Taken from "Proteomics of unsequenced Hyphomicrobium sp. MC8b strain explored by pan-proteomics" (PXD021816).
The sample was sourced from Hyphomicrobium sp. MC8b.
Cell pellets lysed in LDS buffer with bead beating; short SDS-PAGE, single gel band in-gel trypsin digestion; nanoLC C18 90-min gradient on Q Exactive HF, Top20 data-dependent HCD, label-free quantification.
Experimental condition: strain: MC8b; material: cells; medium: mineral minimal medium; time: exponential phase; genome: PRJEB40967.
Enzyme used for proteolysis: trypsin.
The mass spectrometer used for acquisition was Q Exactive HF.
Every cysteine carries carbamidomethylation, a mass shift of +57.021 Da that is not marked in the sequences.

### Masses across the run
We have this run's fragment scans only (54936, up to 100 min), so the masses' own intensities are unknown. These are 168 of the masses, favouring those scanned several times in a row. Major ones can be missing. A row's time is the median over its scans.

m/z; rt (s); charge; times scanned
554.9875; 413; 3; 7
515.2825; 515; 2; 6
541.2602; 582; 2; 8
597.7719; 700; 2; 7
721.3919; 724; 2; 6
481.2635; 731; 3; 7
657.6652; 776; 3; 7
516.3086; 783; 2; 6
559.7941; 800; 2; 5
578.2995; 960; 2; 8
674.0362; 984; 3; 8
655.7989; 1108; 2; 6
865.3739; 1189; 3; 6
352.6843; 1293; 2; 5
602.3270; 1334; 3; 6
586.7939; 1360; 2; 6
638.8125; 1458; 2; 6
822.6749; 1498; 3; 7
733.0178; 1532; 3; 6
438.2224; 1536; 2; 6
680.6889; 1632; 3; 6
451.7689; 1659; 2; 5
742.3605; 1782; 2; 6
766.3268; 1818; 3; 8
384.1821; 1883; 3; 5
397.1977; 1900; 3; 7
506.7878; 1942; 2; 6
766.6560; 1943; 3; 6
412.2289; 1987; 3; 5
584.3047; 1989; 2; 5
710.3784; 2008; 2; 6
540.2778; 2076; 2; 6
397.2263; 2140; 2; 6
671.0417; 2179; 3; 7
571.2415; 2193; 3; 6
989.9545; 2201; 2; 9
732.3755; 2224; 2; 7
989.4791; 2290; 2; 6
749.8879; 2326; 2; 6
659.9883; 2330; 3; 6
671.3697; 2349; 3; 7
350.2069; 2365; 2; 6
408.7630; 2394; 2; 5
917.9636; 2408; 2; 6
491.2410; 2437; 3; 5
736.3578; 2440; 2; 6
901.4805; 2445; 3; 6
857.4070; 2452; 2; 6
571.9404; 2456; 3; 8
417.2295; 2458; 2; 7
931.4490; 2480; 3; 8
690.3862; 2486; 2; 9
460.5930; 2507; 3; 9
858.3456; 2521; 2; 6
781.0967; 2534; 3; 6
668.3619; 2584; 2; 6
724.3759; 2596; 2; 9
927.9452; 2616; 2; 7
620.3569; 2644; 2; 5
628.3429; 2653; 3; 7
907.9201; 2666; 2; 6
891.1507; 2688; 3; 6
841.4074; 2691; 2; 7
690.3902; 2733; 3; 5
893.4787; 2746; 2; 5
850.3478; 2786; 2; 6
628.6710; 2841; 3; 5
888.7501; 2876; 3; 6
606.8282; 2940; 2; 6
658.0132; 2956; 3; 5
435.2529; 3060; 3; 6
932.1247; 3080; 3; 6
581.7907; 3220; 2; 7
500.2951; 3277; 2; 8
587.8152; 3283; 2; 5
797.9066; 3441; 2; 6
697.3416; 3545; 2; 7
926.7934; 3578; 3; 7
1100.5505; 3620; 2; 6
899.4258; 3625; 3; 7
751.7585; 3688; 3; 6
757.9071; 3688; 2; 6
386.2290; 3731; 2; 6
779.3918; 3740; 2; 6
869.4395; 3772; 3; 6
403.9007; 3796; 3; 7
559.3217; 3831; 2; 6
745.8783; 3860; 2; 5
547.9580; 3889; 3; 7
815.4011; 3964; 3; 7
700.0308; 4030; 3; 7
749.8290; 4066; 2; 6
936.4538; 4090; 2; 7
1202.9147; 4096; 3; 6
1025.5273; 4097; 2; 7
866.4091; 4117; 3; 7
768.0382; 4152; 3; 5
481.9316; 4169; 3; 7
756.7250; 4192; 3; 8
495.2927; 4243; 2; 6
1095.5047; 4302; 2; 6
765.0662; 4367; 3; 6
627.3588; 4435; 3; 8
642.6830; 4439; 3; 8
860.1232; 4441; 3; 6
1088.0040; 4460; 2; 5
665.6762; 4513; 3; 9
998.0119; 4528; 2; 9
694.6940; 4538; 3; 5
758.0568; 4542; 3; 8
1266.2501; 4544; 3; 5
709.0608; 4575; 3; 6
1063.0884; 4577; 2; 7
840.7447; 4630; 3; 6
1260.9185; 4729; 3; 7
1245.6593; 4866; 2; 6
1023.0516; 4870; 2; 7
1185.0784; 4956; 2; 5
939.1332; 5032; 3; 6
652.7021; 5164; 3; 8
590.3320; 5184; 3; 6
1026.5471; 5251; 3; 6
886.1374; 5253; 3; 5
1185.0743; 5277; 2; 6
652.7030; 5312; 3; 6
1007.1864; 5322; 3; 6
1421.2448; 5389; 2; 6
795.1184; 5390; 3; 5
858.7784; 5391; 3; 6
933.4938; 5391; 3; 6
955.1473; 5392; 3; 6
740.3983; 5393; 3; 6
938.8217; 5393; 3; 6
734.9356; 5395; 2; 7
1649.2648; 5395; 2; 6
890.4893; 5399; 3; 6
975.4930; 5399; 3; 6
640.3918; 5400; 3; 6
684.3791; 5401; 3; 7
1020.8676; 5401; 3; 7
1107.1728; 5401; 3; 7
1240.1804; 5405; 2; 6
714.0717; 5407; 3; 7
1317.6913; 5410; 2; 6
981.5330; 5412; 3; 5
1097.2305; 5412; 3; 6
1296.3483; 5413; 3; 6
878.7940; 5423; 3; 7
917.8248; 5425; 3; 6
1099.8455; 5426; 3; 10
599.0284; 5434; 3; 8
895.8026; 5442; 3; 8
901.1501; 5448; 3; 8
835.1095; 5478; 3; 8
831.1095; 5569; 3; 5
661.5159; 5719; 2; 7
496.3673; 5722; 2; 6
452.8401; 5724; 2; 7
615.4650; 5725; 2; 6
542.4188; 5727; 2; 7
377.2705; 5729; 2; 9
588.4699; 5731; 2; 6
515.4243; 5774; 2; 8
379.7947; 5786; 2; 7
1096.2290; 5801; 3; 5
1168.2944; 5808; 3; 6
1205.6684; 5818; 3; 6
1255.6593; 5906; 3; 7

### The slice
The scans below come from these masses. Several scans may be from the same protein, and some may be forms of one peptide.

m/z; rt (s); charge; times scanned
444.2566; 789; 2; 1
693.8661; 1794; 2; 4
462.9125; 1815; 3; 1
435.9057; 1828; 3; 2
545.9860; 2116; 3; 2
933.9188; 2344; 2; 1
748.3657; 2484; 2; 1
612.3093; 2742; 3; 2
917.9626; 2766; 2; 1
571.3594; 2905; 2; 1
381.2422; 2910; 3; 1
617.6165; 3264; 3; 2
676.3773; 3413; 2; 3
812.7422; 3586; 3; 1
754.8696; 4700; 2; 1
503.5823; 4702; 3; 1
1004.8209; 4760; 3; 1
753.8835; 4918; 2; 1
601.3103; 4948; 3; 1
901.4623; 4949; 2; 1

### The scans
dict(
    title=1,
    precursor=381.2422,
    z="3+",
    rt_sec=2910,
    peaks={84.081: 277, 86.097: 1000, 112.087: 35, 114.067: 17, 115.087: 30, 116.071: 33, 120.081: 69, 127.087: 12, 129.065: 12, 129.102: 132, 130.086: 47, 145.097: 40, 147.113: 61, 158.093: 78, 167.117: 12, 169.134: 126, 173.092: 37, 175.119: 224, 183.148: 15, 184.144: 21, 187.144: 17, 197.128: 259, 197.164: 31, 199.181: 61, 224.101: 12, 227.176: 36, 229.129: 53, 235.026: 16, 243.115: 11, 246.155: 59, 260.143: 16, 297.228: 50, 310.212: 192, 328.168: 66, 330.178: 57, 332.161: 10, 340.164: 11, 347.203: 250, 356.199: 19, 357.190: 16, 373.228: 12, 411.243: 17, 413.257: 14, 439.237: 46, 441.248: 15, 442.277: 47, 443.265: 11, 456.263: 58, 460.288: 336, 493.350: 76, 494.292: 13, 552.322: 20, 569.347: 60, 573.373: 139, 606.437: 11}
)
Fragment assignments:
84.081 imm. K-NH3
86.097 imm. L/I
112.087 imm. R-NH3
145.097 TA-CO internal
158.093 y(1)-NH3
169.134 PV-CO internal
173.092 TA internal
175.119 y(1)
197.128 PV internal
199.181 II-CO internal
227.176 II internal
229.129 y(2)-NH3
243.115 b(2)-NH3
246.155 y(2)
260.143 b(2)
310.212 PVI internal
328.168 MPV internal
330.178 y(3)-NH3
340.164 b(3)-NH3
347.203 y(3)
357.190 b(3)
439.237 b(4)-NH3
442.277 y(4)-H2O
443.265 y(4)-NH3
456.263 b(4)
460.288 y(4)
552.322 b(5)-NH3
569.347 b(5)
573.373 y(5)
Peptide call: KMPVIILTAR
Certainty: 50%
Other candidates: KMPVILLTAR (50%)
Mass alone cannot separate the I and L versions.
Source protein: Two component transcriptional regulator, winged helix family (SAMN04488557_4206, A0A1I7NX07, Hyphomicrobium facile)

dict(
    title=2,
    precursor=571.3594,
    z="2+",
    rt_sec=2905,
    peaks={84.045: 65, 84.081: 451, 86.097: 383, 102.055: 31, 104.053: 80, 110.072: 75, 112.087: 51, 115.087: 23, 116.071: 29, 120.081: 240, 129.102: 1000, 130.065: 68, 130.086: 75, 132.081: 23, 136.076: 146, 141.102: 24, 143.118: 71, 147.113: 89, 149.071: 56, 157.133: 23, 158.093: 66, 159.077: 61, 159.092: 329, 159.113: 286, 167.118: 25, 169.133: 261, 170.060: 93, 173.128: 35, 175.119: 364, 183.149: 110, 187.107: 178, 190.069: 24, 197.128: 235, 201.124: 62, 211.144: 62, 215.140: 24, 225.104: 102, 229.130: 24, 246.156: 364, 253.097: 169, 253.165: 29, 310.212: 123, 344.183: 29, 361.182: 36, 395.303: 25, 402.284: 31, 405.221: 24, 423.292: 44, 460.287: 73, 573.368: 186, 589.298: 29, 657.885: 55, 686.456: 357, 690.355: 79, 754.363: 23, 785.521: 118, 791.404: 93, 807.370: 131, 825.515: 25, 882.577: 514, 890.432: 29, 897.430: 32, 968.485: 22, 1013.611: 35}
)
Fragment assignments:
84.081 imm. K-NH3
86.097 imm. L/I
104.053 imm. M
112.087 imm. R-NH3
158.093 y(1)-NH3
175.119 y(1)
229.130 y(2)-NH3
246.156 y(2)
310.212 PVI internal
460.287 y(4)
573.368 y(5)
686.456 y(6)
785.521 y(7)
882.577 y(8)
1013.611 y(9)
Peptide call: KMPVIILTAR
Certainty: 50%
Other candidates: KMPVILLTAR (50%)
Mass alone cannot separate the I and L versions.
Source protein: Two component transcriptional regulator, winged helix family (SAMN04488557_4206, A0A1I7NX07, Hyphomicrobium facile)

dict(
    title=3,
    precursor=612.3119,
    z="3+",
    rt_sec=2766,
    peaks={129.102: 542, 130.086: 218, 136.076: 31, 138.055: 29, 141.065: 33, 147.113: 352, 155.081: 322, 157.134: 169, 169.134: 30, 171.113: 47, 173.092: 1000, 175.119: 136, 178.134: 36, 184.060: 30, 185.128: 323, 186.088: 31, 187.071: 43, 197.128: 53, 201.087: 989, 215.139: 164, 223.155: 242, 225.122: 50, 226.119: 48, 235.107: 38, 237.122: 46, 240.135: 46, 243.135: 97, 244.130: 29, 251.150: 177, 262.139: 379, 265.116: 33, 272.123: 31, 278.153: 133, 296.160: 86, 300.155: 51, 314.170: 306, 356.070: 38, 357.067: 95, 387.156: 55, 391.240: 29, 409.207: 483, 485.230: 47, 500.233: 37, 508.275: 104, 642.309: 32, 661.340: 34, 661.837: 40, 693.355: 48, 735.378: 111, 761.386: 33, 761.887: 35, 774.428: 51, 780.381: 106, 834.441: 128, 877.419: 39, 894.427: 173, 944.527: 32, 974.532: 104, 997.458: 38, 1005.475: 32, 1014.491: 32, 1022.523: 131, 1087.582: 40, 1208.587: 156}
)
Fragment assignments:
129.102 y(1)-H2O
130.086 y(1)-NH3
147.113 y(1)
157.134 LA-CO internal
171.113 LG internal
173.092 a(2)
185.128 LA internal
186.088 NA internal
187.071 GE internal
201.087 b(2)
215.139 EL-CO internal
225.122 EL-H2O internal
243.135 EL internal
244.130 y(2)-H2O
262.139 y(2)
296.160 b(3)-H2O
300.155 ELG internal
314.170 b(3)
409.207 y(3)
508.275 y(4)
661.340 y(12)++
661.837 y(12)++ iso1
693.355 y(6)
761.386 y(14)++
761.887 y(14)++ iso1
780.381 y(7)
894.427 y(8)
1022.523 y(9)
1208.587 y(11)
Peptide call: AELAELGEKNSNAVFDK
Certainty: 99%
Source protein: a variant or close relative of Phasin domain-containing protein (HYPDE_24398, N0B943, Hyphomicrobium denitrificans)

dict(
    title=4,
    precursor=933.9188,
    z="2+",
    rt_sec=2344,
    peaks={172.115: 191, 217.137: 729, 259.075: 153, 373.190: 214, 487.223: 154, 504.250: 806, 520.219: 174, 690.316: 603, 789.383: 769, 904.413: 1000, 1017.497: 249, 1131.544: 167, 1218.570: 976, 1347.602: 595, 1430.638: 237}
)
Fragment assignments:
217.137 a(2)
373.190 b(3)
487.223 y(5)-NH3
504.250 y(5)
520.219 b(4)
690.316 y(7)
789.383 y(8)
904.413 y(9)
1017.497 y(10)
1131.544 y(11)
1218.570 y(12)
1347.602 y(13)
Peptide call: MIQM[Oxidation]ESNLDVADNSGAR
Certainty: 98%
Source protein: Large ribosomal subunit protein uL14 (rplN, A0A1I7NCR9, Hyphomicrobium facile)

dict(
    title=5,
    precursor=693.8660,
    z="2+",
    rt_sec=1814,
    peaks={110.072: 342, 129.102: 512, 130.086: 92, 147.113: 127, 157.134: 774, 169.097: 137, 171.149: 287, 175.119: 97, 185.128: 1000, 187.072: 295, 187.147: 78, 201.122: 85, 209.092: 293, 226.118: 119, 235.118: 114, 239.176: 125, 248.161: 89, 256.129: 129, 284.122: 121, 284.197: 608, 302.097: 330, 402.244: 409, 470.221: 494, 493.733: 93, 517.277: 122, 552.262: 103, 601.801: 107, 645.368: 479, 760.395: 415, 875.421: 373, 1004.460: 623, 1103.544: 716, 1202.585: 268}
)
Fragment assignments:
157.134 a(2)
175.119 y(1)
185.128 b(2)
284.197 b(3)
402.244 y(3)
493.733 y(8)-H2O++
517.277 y(4)
552.262 y(9)++
601.801 y(10)++
645.368 y(5)
760.395 y(6)
875.421 y(7)
1004.460 y(8)
1103.544 y(9)
1202.585 y(10)
Peptide call: ALVVEDDKDLNR
Certainty: 99%
Source protein: Two component transcriptional regulator, winged helix family (SAMN04488557_4206, A0A1I7NX07, Hyphomicrobium facile)

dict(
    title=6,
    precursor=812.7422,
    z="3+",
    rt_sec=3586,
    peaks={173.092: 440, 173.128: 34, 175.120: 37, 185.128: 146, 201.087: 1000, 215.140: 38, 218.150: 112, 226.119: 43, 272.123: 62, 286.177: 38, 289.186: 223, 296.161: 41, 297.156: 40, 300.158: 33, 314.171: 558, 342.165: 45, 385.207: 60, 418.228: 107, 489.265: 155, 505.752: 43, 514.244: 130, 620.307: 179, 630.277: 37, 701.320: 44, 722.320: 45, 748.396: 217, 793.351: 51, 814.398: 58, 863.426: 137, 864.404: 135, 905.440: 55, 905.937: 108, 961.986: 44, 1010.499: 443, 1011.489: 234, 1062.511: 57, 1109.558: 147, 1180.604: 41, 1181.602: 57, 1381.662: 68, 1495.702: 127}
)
Against scan 3, this peptide measures about 601.29 Da heavier. Shared peaks include scan 3's b(2) and b(3). Shifted by that mass: that scan's y(1) to 748.396 (y(7) here), y(2) to 863.426 (y(8) here), y(3) to 1010.499 (y(9) here), y(4) to 1109.558 (y(10) here), y(7) to 1381.662 (y(13) here).
Fragment assignments:
173.092 a(2)
185.128 LA internal
201.087 b(2)
218.150 y(2)
272.123 AEA internal
286.177 a(3)
289.186 y(3)
296.161 b(3)-H2O
314.171 b(3)
385.207 b(4)
418.228 y(4)
489.265 y(5)
505.752 y(9)++
514.244 b(5)
620.307 y(6)
748.396 y(7)
863.426 y(8)
905.440 y(17)++
905.937 y(17)++ iso1
961.986 y(18)++
1010.499 y(9)
1109.558 y(10)
1180.604 y(11)
1181.602 y(11) iso1
1381.662 y(13)
1495.702 y(14)
Peptide call: AELAELGEKNSNAVFDKMAEAAK
Certainty: 99%
Source protein: a variant or close relative of Phasin domain-containing protein (HYPDE_24398, N0B943, Hyphomicrobium denitrificans)

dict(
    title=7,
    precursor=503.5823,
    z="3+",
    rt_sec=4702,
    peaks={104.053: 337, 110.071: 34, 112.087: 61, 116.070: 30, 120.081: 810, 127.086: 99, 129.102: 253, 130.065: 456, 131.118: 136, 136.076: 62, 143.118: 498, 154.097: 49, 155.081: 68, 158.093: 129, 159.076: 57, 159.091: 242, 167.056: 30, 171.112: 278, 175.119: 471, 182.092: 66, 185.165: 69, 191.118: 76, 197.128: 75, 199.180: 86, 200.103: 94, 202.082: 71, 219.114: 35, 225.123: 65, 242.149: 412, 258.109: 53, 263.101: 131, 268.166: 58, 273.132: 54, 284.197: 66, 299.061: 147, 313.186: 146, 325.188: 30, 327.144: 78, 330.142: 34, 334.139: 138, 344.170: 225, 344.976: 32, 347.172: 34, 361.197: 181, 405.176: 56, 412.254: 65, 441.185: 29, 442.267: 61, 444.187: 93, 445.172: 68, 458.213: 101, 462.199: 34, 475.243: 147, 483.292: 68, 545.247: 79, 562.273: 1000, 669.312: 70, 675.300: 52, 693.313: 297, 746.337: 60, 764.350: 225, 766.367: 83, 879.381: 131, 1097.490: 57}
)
Fragment assignments:
104.053 imm. M
112.087 imm. R-NH3
120.081 imm. F
143.118 a(2)
158.093 y(1)-NH3
159.091 imm. W
171.112 b(2)
175.119 y(1)
191.118 AF-CO internal
200.103 QA internal
202.082 SN internal
219.114 AF internal
242.149 IQ internal
263.101 FD internal
284.197 b(3)
313.186 IQA internal
334.139 AFD internal
344.170 y(2)-NH3
347.172 QAF internal
361.197 y(2)
405.176 AFDA internal
412.254 b(4)
458.213 y(3)-NH3
462.199 QAFD internal
475.243 y(3)
483.292 b(5)
545.247 y(4)-NH3
562.273 y(4)
675.300 y(5)-H2O
693.313 y(5)
746.337 y(6)-H2O
764.350 y(6)
879.381 y(7)
1097.490 y(9)
Peptide call: AVIQAFDAMSNWR
Certainty: 99%
Source protein: Phasin domain-containing protein (HYPDE_24398, N0B943, Hyphomicrobium denitrificans)

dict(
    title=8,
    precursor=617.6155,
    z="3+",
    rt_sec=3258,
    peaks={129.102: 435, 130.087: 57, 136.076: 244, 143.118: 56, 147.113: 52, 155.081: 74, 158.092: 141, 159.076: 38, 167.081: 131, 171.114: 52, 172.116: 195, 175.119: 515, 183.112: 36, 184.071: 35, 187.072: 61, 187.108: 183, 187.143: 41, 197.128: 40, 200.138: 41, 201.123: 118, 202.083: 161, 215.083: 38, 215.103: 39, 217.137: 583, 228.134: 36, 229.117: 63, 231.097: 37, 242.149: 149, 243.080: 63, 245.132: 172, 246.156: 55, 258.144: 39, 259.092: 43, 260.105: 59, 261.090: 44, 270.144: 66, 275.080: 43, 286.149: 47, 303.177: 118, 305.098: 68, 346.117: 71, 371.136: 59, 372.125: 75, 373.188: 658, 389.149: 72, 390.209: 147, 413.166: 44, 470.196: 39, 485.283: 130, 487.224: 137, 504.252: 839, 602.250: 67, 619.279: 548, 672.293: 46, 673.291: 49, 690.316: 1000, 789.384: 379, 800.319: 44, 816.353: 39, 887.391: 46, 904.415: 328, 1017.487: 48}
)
Compared with scan 4, this peptide measures about 16.00 Da lighter. The peaks in common include scan 4's b(3), y(5), y(7), y(8), y(9) and y(10).
Fragment assignments:
143.118 VA-CO internal
158.092 y(1)-NH3
159.076 AD-CO internal
171.114 VA internal
175.119 y(1)
184.071 SN-H2O internal
187.072 AD internal
187.108 DV-CO internal
200.138 NL-CO internal
201.123 LD-CO internal
202.083 SN internal
215.103 DV internal
217.137 a(2)
228.134 NL internal
229.117 LD internal
242.149 IQ internal
243.080 ME-H2O internal
245.132 b(2)
246.156 y(2)
260.105 QM internal
261.090 ME internal
286.149 y(3)-NH3
303.177 y(3)
371.136 QME-H2O internal
373.188 b(3)
389.149 QME internal
390.209 y(4)
487.224 y(5)-NH3
504.252 y(5)
602.250 y(6)-NH3
619.279 y(6)
673.291 y(7)-NH3
690.316 y(7)
789.384 y(8)
887.391 y(9)-NH3
904.415 y(9)
1017.487 y(10)
Peptide call: MIQMESNLDVADNSGAR
Certainty: 99%
Source protein: Large ribosomal subunit protein uL14 (rplN, A0A1I7NCR9, Hyphomicrobium facile)

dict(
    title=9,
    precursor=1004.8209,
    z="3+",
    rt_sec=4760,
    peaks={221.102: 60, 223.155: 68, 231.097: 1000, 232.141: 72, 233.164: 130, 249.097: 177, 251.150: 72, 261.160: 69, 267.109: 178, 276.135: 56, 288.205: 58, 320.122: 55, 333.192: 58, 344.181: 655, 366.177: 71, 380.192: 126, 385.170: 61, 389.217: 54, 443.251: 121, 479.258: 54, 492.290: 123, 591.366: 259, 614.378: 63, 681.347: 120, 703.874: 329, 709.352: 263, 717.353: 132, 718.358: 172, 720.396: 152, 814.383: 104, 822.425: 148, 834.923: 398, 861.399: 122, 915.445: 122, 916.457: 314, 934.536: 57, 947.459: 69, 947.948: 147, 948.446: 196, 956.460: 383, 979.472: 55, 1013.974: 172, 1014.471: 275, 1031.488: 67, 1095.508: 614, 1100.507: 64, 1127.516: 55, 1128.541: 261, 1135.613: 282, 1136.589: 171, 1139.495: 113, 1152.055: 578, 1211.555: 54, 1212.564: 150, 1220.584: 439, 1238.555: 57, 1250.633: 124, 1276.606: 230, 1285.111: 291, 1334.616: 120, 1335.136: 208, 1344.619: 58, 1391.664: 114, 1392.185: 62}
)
Fragment assignments:
223.155 HL-CO internal
231.097 b(2)
232.141 y(2)
233.164 FI-CO internal
249.097 EH-H2O internal
251.150 HL internal
261.160 FI internal
267.109 EH internal
344.181 b(3)
366.177 VEH internal
380.192 EHL internal
443.251 b(4)
479.258 LVEH internal
492.290 y(4)
591.366 y(5)
703.874 y(12)++
709.352 b(6)
720.396 y(6)
822.425 b(7)
834.923 y(14)++
934.536 y(8)
947.459 y(16)-H2O++
947.948 y(16)-NH3++
948.446 y(16)-NH3++ iso1
956.460 y(16)++
1013.974 y(17)++
1014.471 y(17)++ iso1
1095.508 y(18)++
1100.507 b(9)
1135.613 y(10)
1152.055 y(19)++
1211.555 b(10)-NH3
1212.564 b(10)-NH3 iso1
1220.584 y(20)++
1250.633 y(11)
1276.606 y(21)-NH3++
1285.111 y(21)++
1334.616 y(22)++
Peptide call: TELVEHLYDQDFDRDSNTIEVFIGR selected as M+1
Certainty: 99%
Source protein: Two component transcriptional regulator, winged helix family (SAMN04488557_4206, A0A1I7NX07, Hyphomicrobium facile)

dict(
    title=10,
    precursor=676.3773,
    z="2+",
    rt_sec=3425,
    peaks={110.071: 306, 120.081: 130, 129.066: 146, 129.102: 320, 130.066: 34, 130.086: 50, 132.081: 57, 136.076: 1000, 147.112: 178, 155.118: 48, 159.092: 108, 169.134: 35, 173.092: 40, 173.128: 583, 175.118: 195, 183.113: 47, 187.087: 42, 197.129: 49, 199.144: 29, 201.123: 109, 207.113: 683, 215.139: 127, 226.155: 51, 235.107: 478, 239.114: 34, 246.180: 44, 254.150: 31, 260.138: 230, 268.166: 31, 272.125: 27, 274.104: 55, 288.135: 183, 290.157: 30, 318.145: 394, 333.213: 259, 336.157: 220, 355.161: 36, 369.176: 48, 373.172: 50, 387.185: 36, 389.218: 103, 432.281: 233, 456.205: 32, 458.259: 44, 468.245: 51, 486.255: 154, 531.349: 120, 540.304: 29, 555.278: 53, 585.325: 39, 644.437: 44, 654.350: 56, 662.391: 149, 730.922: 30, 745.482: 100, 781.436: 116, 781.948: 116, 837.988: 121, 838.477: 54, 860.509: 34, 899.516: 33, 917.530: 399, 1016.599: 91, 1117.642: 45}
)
Fragment assignments:
129.102 y(1)-H2O
130.086 y(1)-NH3
136.076 imm. Y
147.112 y(1)
173.092 AT internal
173.128 TV-CO internal
183.113 TV-H2O internal
197.129 TI-H2O internal
199.144 VV internal
201.123 TV internal
207.113 a(2)
215.139 TI internal
235.107 b(2)
246.180 y(2)
272.125 VGD internal
274.104 GDT internal
318.145 b(3)-H2O
333.213 y(3)
336.157 b(3)
373.172 TVGD internal
387.185 GDTI internal
432.281 y(4)
531.349 y(5)
644.437 y(6)
745.482 y(7)
860.509 y(8)
899.516 y(9)-H2O
917.530 y(9)
1016.599 y(10)
1117.642 y(11)
Peptide call: YATVGDTIVVSVK
Certainty: 99%
Source protein: Large ribosomal subunit protein uL14 (rplN, A0A1I7NCR9, Hyphomicrobium facile)

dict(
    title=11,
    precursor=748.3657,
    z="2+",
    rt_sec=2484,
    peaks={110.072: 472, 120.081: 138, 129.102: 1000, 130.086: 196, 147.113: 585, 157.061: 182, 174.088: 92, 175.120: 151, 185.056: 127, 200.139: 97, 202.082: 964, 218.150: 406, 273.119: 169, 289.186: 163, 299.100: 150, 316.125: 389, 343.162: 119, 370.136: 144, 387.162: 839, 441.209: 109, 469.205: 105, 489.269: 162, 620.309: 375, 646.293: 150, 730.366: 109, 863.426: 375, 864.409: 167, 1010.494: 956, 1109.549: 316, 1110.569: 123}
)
Relative to scan 6, the neutral mass is about 940.49 Da lighter. Shared peaks include that scan's y(2), y(3), y(5), y(6), y(8), y(9) and y(10).
Fragment assignments:
120.081 imm. F
129.102 y(1)-H2O
130.086 y(1)-NH3
147.113 y(1)
174.088 a(2)
185.056 b(2)-NH3
200.139 y(2)-H2O
202.082 b(2)
218.150 y(2)
273.119 SNA internal
289.186 y(3)
299.100 b(3)-NH3
316.125 b(3)
343.162 AEAA internal
370.136 b(4)-NH3
387.162 b(4)
469.205 b(5)-NH3
489.269 y(5)
620.309 y(6)
863.426 y(8)
1010.494 y(9)
1109.549 y(10)
Peptide call: NSNAVFDKMAEAAK
Certainty: 99%
Source protein: Phasin domain-containing protein (HYPDE_24398, N0B943, Hyphomicrobium denitrificans)

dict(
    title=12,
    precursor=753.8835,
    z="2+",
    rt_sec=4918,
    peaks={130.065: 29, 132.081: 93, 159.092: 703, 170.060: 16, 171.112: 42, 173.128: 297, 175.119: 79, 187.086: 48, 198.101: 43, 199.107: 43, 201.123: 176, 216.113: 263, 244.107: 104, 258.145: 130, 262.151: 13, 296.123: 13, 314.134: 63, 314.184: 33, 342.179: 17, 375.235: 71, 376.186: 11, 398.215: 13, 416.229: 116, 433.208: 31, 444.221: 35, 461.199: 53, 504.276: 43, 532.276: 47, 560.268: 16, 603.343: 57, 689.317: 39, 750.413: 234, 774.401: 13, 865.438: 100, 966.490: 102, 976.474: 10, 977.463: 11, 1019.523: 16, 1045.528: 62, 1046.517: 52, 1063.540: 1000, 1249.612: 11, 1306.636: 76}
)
Fragment assignments:
159.092 imm. W
171.112 LG internal
173.128 a(2)
175.119 y(1)
199.107 PT internal
201.123 b(2)
216.113 GW-CO internal
244.107 GW internal
258.145 b(3)
262.151 y(2)
296.123 PTD-H2O internal
314.134 PTD internal
375.235 y(3)
376.186 FVE internal
416.229 a(4)
444.221 b(4)
461.199 PTDF internal
504.276 y(4)
532.276 y(9)++
560.268 PTDFV internal
603.343 y(5)
689.317 PTDFVE internal
750.413 y(6)
865.438 y(7)
966.490 y(8)
1045.528 y(9)-H2O
1046.517 y(9)-NH3
1063.540 y(9)
1249.612 y(10)
1306.636 y(11)
Peptide call: SLGWPTDFVELSR
Certainty: 99%
Source protein: Phasin domain-containing protein (HYPDE_24398, N0B943, Hyphomicrobium denitrificans)

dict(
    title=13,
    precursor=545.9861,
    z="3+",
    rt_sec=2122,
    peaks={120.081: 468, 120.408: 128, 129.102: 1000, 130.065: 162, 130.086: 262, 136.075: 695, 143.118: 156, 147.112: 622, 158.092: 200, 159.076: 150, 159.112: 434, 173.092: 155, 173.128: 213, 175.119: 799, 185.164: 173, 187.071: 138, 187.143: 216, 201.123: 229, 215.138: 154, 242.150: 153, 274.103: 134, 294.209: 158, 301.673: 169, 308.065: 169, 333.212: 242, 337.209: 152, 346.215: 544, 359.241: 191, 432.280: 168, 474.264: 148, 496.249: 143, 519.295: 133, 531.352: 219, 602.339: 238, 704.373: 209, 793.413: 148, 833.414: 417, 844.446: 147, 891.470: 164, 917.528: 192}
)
Relative to scan 10, this peptide measures about 284.20 Da heavier. Shared peaks include that scan's y(1), y(3), y(4), y(5) and y(9).
Fragment assignments:
129.102 y(1)-H2O
130.086 y(1)-NH3
136.075 imm. Y
147.112 y(1)
274.103 GDT internal
301.673 b(5)-H2O++
333.212 y(3)
432.280 y(4)
531.352 y(5)
602.339 b(5)-H2O
891.470 b(8)
917.528 y(9)
Peptide call: RKYATVGDTIVVSVK
Certainty: 99%
Source protein: Large ribosomal subunit protein uL14 (rplN, A0A1I7NCR9, Hyphomicrobium facile)

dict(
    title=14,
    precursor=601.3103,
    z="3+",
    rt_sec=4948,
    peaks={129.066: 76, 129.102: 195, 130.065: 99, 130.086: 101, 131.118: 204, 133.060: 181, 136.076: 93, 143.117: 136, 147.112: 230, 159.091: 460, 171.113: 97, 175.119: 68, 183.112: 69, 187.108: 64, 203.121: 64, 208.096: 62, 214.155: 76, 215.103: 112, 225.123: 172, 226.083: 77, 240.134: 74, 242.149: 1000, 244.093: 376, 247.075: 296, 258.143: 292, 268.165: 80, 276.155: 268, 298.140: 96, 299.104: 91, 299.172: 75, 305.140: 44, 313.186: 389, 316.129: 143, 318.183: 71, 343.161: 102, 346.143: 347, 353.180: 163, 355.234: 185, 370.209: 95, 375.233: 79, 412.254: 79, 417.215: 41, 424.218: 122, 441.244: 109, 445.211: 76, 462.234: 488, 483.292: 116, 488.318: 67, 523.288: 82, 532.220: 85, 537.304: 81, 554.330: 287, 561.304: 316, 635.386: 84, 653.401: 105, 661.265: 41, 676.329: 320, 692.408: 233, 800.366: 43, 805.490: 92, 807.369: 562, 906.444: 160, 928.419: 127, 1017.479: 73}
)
Fragment assignments:
129.102 y(1)-H2O
130.086 y(1)-NH3
143.117 AV-CO internal
147.112 y(1)
159.091 imm. W
171.113 AV internal
187.108 VD-CO internal
214.155 a(2)
215.103 VD internal
225.123 b(2)-NH3
242.149 b(2)
244.093 DQ internal
247.075 MD internal
258.143 y(2)-H2O
276.155 y(2)
299.172 QAV internal
313.186 LQA internal
316.129 WE internal
343.161 VDQ internal
346.143 VMD internal
355.234 b(3)
370.209 QLQ internal
412.254 LQAV internal
441.244 QLQA internal
445.211 y(3)-NH3
462.234 y(3)
483.292 b(4)
532.220 MDVW internal
537.304 b(5)-NH3
554.330 b(5)
561.304 y(4)
635.386 b(6)-H2O
653.401 b(6)
676.329 y(5)
807.369 y(6)
906.444 y(7)
1017.479 y(8)-NH3
Peptide call: LQLQAVDQVMDVWEK
Certainty: 99%
Source protein: Phasin domain-containing protein (HYPDE_24398, N0B943, Hyphomicrobium denitrificans)

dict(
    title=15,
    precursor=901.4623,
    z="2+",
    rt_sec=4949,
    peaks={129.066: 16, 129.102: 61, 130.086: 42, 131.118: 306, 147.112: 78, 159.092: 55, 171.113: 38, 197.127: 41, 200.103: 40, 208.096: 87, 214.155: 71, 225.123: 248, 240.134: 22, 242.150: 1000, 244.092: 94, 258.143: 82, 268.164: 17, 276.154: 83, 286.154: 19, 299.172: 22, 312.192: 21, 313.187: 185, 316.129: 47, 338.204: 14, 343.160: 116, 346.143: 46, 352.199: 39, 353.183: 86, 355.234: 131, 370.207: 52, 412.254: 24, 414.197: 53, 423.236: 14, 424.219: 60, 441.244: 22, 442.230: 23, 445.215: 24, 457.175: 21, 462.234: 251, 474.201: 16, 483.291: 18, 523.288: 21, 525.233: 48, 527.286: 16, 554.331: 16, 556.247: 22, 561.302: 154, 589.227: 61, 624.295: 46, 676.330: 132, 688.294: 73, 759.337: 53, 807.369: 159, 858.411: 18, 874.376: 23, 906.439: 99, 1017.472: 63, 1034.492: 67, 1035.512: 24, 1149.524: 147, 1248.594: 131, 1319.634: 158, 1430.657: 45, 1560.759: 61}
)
Same neutral mass as scan 14, at another charge and at about the same time. The peaks in common include that scan's b(5), y(1), y(2), y(3), y(4), y(5), y(6) and y(7).
Fragment assignments:
129.102 y(1)-H2O
130.086 y(1)-NH3
147.112 y(1)
159.092 imm. W
171.113 AV internal
200.103 QA internal
214.155 a(2)
225.123 b(2)-NH3
242.150 b(2)
244.092 DQ internal
258.143 y(2)-H2O
276.154 y(2)
286.154 VW internal
299.172 QAV internal
313.187 LQA internal
316.129 WE internal
338.204 b(3)-NH3
343.160 VDQ internal
346.143 VMD internal
355.234 b(3)
370.207 QLQ internal
412.254 LQAV internal
414.197 QAVD internal
441.244 QLQA internal
442.230 VDQV internal
462.234 y(3)
474.201 DQVM internal
483.291 b(4)
554.331 b(5)
561.302 y(4)
676.330 y(5)
807.369 y(6)
906.439 y(7)
1017.472 y(8)-NH3
1034.492 y(8)
1149.524 y(9)
1248.594 y(10)
1319.634 y(11)
1430.657 y(12)-NH3
1560.759 y(13)
Peptide call: LQLQAVDQVMDVWEK
Certainty: 99%
Source protein: Phasin domain-containing protein (HYPDE_24398, N0B943, Hyphomicrobium denitrificans)

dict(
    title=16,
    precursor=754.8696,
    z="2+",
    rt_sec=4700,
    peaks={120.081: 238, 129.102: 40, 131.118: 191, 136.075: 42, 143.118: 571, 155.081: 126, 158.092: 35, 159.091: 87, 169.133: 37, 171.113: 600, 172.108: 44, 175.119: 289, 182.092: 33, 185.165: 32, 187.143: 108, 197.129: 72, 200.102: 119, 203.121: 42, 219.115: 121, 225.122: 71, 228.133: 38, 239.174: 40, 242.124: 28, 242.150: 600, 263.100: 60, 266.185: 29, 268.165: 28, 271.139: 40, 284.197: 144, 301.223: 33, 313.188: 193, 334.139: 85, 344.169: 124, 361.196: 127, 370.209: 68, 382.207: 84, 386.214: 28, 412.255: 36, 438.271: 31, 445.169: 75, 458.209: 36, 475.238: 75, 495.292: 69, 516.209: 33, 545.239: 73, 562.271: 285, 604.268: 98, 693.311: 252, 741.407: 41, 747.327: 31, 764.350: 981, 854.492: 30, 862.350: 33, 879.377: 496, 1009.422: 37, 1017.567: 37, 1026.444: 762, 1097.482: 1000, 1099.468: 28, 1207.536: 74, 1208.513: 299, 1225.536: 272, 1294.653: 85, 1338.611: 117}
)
The same neutral mass as scan 7, in a different charge state and at about the same time. Shared peaks include that scan's y(1), y(2), y(3), y(4), y(5), y(6), y(7) and y(9).
Fragment assignments:
120.081 imm. F
143.118 a(2)
158.092 y(1)-NH3
159.091 imm. W
171.113 b(2)
172.108 QA-CO internal
175.119 y(1)
200.102 QA internal
219.115 AF internal
242.150 IQ internal
263.100 FD internal
266.185 b(3)-H2O
284.197 b(3)
313.188 IQA internal
334.139 AFD internal
344.169 y(2)-NH3
361.196 y(2)
412.255 b(4)
458.209 y(3)-NH3
475.238 y(3)
562.271 y(4)
604.268 y(10)-H2O++
693.311 y(5)
747.327 y(6)-NH3
764.350 y(6)
862.350 y(7)-NH3
879.377 y(7)
1009.422 y(8)-NH3
1026.444 y(8)
1097.482 y(9)
1207.536 y(10)-H2O
1208.513 y(10)-NH3
1225.536 y(10)
Peptide call: AVIQAFDAMSNWR
Certainty: 99%
Source protein: Phasin domain-containing protein (HYPDE_24398, N0B943, Hyphomicrobium denitrificans)

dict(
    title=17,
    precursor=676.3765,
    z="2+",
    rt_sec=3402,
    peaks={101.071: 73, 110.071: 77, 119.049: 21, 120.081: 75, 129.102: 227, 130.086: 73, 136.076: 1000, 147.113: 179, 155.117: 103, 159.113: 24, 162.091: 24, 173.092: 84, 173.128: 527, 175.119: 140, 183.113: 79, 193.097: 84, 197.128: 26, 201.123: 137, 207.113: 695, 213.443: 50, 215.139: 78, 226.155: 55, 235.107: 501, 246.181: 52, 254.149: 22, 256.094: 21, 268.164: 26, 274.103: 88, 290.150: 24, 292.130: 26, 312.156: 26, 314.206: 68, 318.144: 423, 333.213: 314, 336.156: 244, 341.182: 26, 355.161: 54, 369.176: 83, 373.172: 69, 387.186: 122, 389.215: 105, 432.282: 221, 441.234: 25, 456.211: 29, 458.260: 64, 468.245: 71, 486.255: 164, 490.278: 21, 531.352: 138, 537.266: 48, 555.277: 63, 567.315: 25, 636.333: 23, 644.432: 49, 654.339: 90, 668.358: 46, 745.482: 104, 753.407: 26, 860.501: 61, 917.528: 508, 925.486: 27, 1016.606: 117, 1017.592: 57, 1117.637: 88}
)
Same precursor as scan 10 and at about the same time. Recurring here: that scan's y(4), y(5), y(6), y(7), y(8), y(9), y(10) and y(11).
Fragment assignments:
129.102 y(1)-H2O
130.086 y(1)-NH3
136.076 imm. Y
147.113 y(1)
173.092 AT internal
173.128 TV-CO internal
183.113 TV-H2O internal
197.128 TI-H2O internal
201.123 TV internal
207.113 a(2)
215.139 TI internal
235.107 b(2)
246.181 y(2)
256.094 GDT-H2O internal
274.103 GDT internal
314.206 y(6)-NH3++
318.144 b(3)-H2O
333.213 y(3)
336.156 b(3)
373.172 TVGD internal
387.186 GDTI internal
432.282 y(4)
531.352 y(5)
644.432 y(6)
745.482 y(7)
860.501 y(8)
917.528 y(9)
1016.606 y(10)
1117.637 y(11)
Peptide call: YATVGDTIVVSVK
Certainty: 99%
Source protein: Large ribosomal subunit protein uL14 (rplN, A0A1I7NCR9, Hyphomicrobium facile)

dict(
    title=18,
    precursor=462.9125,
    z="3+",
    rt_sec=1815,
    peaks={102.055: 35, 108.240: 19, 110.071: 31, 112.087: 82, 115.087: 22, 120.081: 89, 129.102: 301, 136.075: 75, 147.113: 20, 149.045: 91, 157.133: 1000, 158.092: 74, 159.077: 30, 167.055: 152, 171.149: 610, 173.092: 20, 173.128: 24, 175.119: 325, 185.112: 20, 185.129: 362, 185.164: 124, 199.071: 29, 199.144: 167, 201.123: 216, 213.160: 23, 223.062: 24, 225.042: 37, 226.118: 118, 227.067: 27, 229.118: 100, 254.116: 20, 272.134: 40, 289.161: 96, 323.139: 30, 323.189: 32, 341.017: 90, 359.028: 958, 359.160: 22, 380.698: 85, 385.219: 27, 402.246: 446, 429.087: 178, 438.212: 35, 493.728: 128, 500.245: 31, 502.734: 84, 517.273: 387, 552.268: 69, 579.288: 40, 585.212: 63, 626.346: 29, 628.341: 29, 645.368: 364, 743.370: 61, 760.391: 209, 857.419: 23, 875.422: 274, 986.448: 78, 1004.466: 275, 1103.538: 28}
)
The same neutral mass as scan 5, in a different charge state and at about the same time. Recurring here: scan 5's y(3), y(4), y(5), y(6), y(7), y(8), y(9) and y(9)++.
Fragment assignments:
102.055 imm. E
112.087 imm. R-NH3
157.133 a(2)
158.092 y(1)-NH3
171.149 VV-CO internal
175.119 y(1)
185.129 b(2)
185.164 LV-CO internal
199.144 VV internal
201.123 VE-CO internal
213.160 LV internal
229.118 VE internal
272.134 y(2)-NH3
289.161 y(2)
323.189 y(5)++
380.698 y(6)++
385.219 y(3)-NH3
402.246 y(3)
438.212 y(7)++
493.728 y(8)-H2O++
500.245 y(4)-NH3
502.734 y(8)++
517.273 y(4)
552.268 y(9)++
628.341 y(5)-NH3
645.368 y(5)
743.370 y(6)-NH3
760.391 y(6)
857.419 y(7)-H2O
875.422 y(7)
986.448 y(8)-H2O
1004.466 y(8)
1103.538 y(9)
Peptide call: ALVVEDDKDLNR
Certainty: 99%
Source protein: Two component transcriptional regulator, winged helix family (SAMN04488557_4206, A0A1I7NX07, Hyphomicrobium facile)

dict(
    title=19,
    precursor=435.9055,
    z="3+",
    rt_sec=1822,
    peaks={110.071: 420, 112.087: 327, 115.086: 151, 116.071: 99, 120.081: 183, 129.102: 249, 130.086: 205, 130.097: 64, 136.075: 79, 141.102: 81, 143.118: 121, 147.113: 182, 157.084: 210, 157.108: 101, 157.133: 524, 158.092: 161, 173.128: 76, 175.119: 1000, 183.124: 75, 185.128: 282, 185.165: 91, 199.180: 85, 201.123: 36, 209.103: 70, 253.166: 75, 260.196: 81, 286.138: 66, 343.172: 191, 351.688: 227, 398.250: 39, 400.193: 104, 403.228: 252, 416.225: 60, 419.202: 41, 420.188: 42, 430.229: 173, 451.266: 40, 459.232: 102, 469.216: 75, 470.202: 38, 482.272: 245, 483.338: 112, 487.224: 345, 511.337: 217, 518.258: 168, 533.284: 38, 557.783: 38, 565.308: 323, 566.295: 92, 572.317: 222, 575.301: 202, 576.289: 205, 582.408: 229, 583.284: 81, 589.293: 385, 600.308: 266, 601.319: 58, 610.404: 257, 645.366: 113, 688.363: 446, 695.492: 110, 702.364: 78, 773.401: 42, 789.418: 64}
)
Fragment assignments:
112.087 imm. R-NH3
120.081 imm. F
157.108 y(1)-H2O
158.092 y(1)-NH3
175.119 y(1)
343.172 b(3)
400.193 b(4)
419.202 y(3)-H2O
420.188 y(3)-NH3
430.229 precursor-NH3+++
459.232 a(5)
469.216 b(5)-H2O
470.202 b(5)-NH3
482.272 y(8)++
487.224 b(5)
557.783 b(10)-NH3++
566.295 b(10)++
572.317 a(6)
575.301 y(10)++
576.289 y(4)-NH3
583.284 b(6)-NH3
600.308 b(6)
Peptide call: RADGSLIRFDR
Certainty: 99%
Source protein: Large ribosomal subunit protein uL14 (rplN, A0A1I7NCR9, Hyphomicrobium facile)

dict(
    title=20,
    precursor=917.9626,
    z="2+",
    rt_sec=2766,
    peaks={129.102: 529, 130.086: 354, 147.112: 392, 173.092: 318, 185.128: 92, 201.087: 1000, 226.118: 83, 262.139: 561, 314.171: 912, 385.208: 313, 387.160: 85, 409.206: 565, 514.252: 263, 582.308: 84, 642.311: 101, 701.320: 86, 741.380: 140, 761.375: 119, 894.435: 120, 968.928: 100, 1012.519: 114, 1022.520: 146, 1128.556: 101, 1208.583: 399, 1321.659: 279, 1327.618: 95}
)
The same neutral mass as scan 3, at another charge and at about the same time. The peaks in common include that scan's b(3), y(1), y(2), y(3), y(8), y(9), y(11) and y(14)++.
Fragment assignments:
129.102 y(1)-H2O
130.086 y(1)-NH3
147.112 y(1)
173.092 a(2)
185.128 LA internal
201.087 b(2)
262.139 y(2)
314.171 b(3)
385.208 b(4)
387.160 NSNA internal
409.206 y(3)
514.252 b(5)
761.375 y(14)++
894.435 y(8)
1022.520 y(9)
1208.583 y(11)
1321.659 y(12)
Peptide call: AELAELGEKNSNAVFDK
Certainty: 99%
Source protein: a variant or close relative of Phasin domain-containing protein (HYPDE_24398, N0B943, Hyphomicrobium denitrificans)

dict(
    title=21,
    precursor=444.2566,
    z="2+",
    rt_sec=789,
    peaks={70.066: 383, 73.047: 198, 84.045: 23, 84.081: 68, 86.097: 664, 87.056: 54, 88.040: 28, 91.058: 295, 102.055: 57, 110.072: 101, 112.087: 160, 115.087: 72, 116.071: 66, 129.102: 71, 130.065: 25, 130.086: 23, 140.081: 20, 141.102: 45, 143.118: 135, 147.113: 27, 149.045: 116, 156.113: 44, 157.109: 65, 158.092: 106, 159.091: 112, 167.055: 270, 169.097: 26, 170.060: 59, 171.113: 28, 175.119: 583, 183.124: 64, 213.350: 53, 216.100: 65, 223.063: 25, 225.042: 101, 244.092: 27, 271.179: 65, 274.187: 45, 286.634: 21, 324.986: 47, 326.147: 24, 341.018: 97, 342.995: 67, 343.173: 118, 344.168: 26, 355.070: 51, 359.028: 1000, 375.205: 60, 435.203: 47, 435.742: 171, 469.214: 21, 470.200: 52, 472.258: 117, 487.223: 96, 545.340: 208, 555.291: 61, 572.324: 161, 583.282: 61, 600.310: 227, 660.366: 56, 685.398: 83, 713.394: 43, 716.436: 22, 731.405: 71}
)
Against scan 19, the neutral mass is about 418.20 Da lighter. The peaks in common include scan 19's b(3), b(5), b(6) and y(1).
Fragment assignments:
86.097 imm. L/I
88.040 imm. D
112.087 imm. R-NH3
157.109 y(1)-H2O
158.092 y(1)-NH3
175.119 y(1)
244.092 ADG internal
271.179 y(2)-NH3
326.147 b(3)-NH3
343.173 b(3)
435.742 precursor-NH3++
469.214 b(5)-H2O
470.200 b(5)-NH3
487.223 b(5)
545.340 y(5)
583.282 b(6)-NH3
600.310 b(6)
660.366 y(6)
685.398 a(7)
713.394 b(7)
731.405 y(7)
Peptide call: RADGSLIR
Certainty: 99%
Source protein: Large ribosomal subunit protein uL14 (rplN, A0A1I7NCR9, Hyphomicrobium facile)

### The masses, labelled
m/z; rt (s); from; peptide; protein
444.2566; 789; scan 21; RADGSLIR; rplN
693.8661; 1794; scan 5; ALVVEDDKDLNR; Two component transcriptional regulator, winged helix family (A0A1I7NX07)
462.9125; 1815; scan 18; ALVVEDDKDLNR; Two component transcriptional regulator, winged helix family (A0A1I7NX07)
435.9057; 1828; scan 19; RADGSLIRFDR; rplN
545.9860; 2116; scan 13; RKYATVGDTIVVSVK; rplN
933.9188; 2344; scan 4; MIQM[Oxidation]ESNLDVADNSGAR; rplN
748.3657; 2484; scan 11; NSNAVFDKMAEAAK; Phasin domain-containing protein (N0B943)
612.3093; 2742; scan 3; AELAELGEKNSNAVFDK; a variant or close relative of Phasin domain-containing protein (N0B943)
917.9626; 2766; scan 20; AELAELGEKNSNAVFDK; a variant or close relative of Phasin domain-containing protein (N0B943)
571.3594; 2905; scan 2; KMPVIILTAR (I or L uncertain); Two component transcriptional regulator, winged helix family (A0A1I7NX07)
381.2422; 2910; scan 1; KMPVIILTAR (I or L uncertain); Two component transcriptional regulator, winged helix family (A0A1I7NX07)
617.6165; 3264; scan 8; MIQMESNLDVADNSGAR; rplN
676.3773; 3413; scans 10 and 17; YATVGDTIVVSVK; rplN
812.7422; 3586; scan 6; AELAELGEKNSNAVFDKMAEAAK; a variant or close relative of Phasin domain-containing protein (N0B943)
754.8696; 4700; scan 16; AVIQAFDAMSNWR; Phasin domain-containing protein (N0B943)
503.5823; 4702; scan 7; AVIQAFDAMSNWR; Phasin domain-containing protein (N0B943)
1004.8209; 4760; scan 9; TELVEHLYDQDFDRDSNTIEVFIGR selected as M+1; Two component transcriptional regulator, winged helix family (A0A1I7NX07)
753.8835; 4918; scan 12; SLGWPTDFVELSR; Phasin domain-containing protein (N0B943)
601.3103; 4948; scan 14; LQLQAVDQVMDVWEK; Phasin domain-containing protein (N0B943)
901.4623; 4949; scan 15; LQLQAVDQVMDVWEK; Phasin domain-containing protein (N0B943)

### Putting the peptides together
- Scans 1, 2, 5, 9 and 18: 3 peptides of Two component transcriptional regulator, winged helix family (SAMN04488557_4206, A0A1I7NX07, Hyphomicrobium facile). These scans cover residues 3-14, 72-81 and 172-196 of its 223 residues.
- Scans 3, 6, 7, 11, 12, 14, 15, 16 and 20: 6 peptides of Phasin domain-containing protein (HYPDE_24398, N0B943, Hyphomicrobium denitrificans) or of its close relatives.
- Scans 4, 8, 10, 13, 17, 19 and 21: 5 peptides of Large ribosomal subunit protein uL14 (rplN, A0A1I7NCR9, Hyphomicrobium facile). These scans cover residues 1-17, 30-44 and 71-81 of its 122 residues.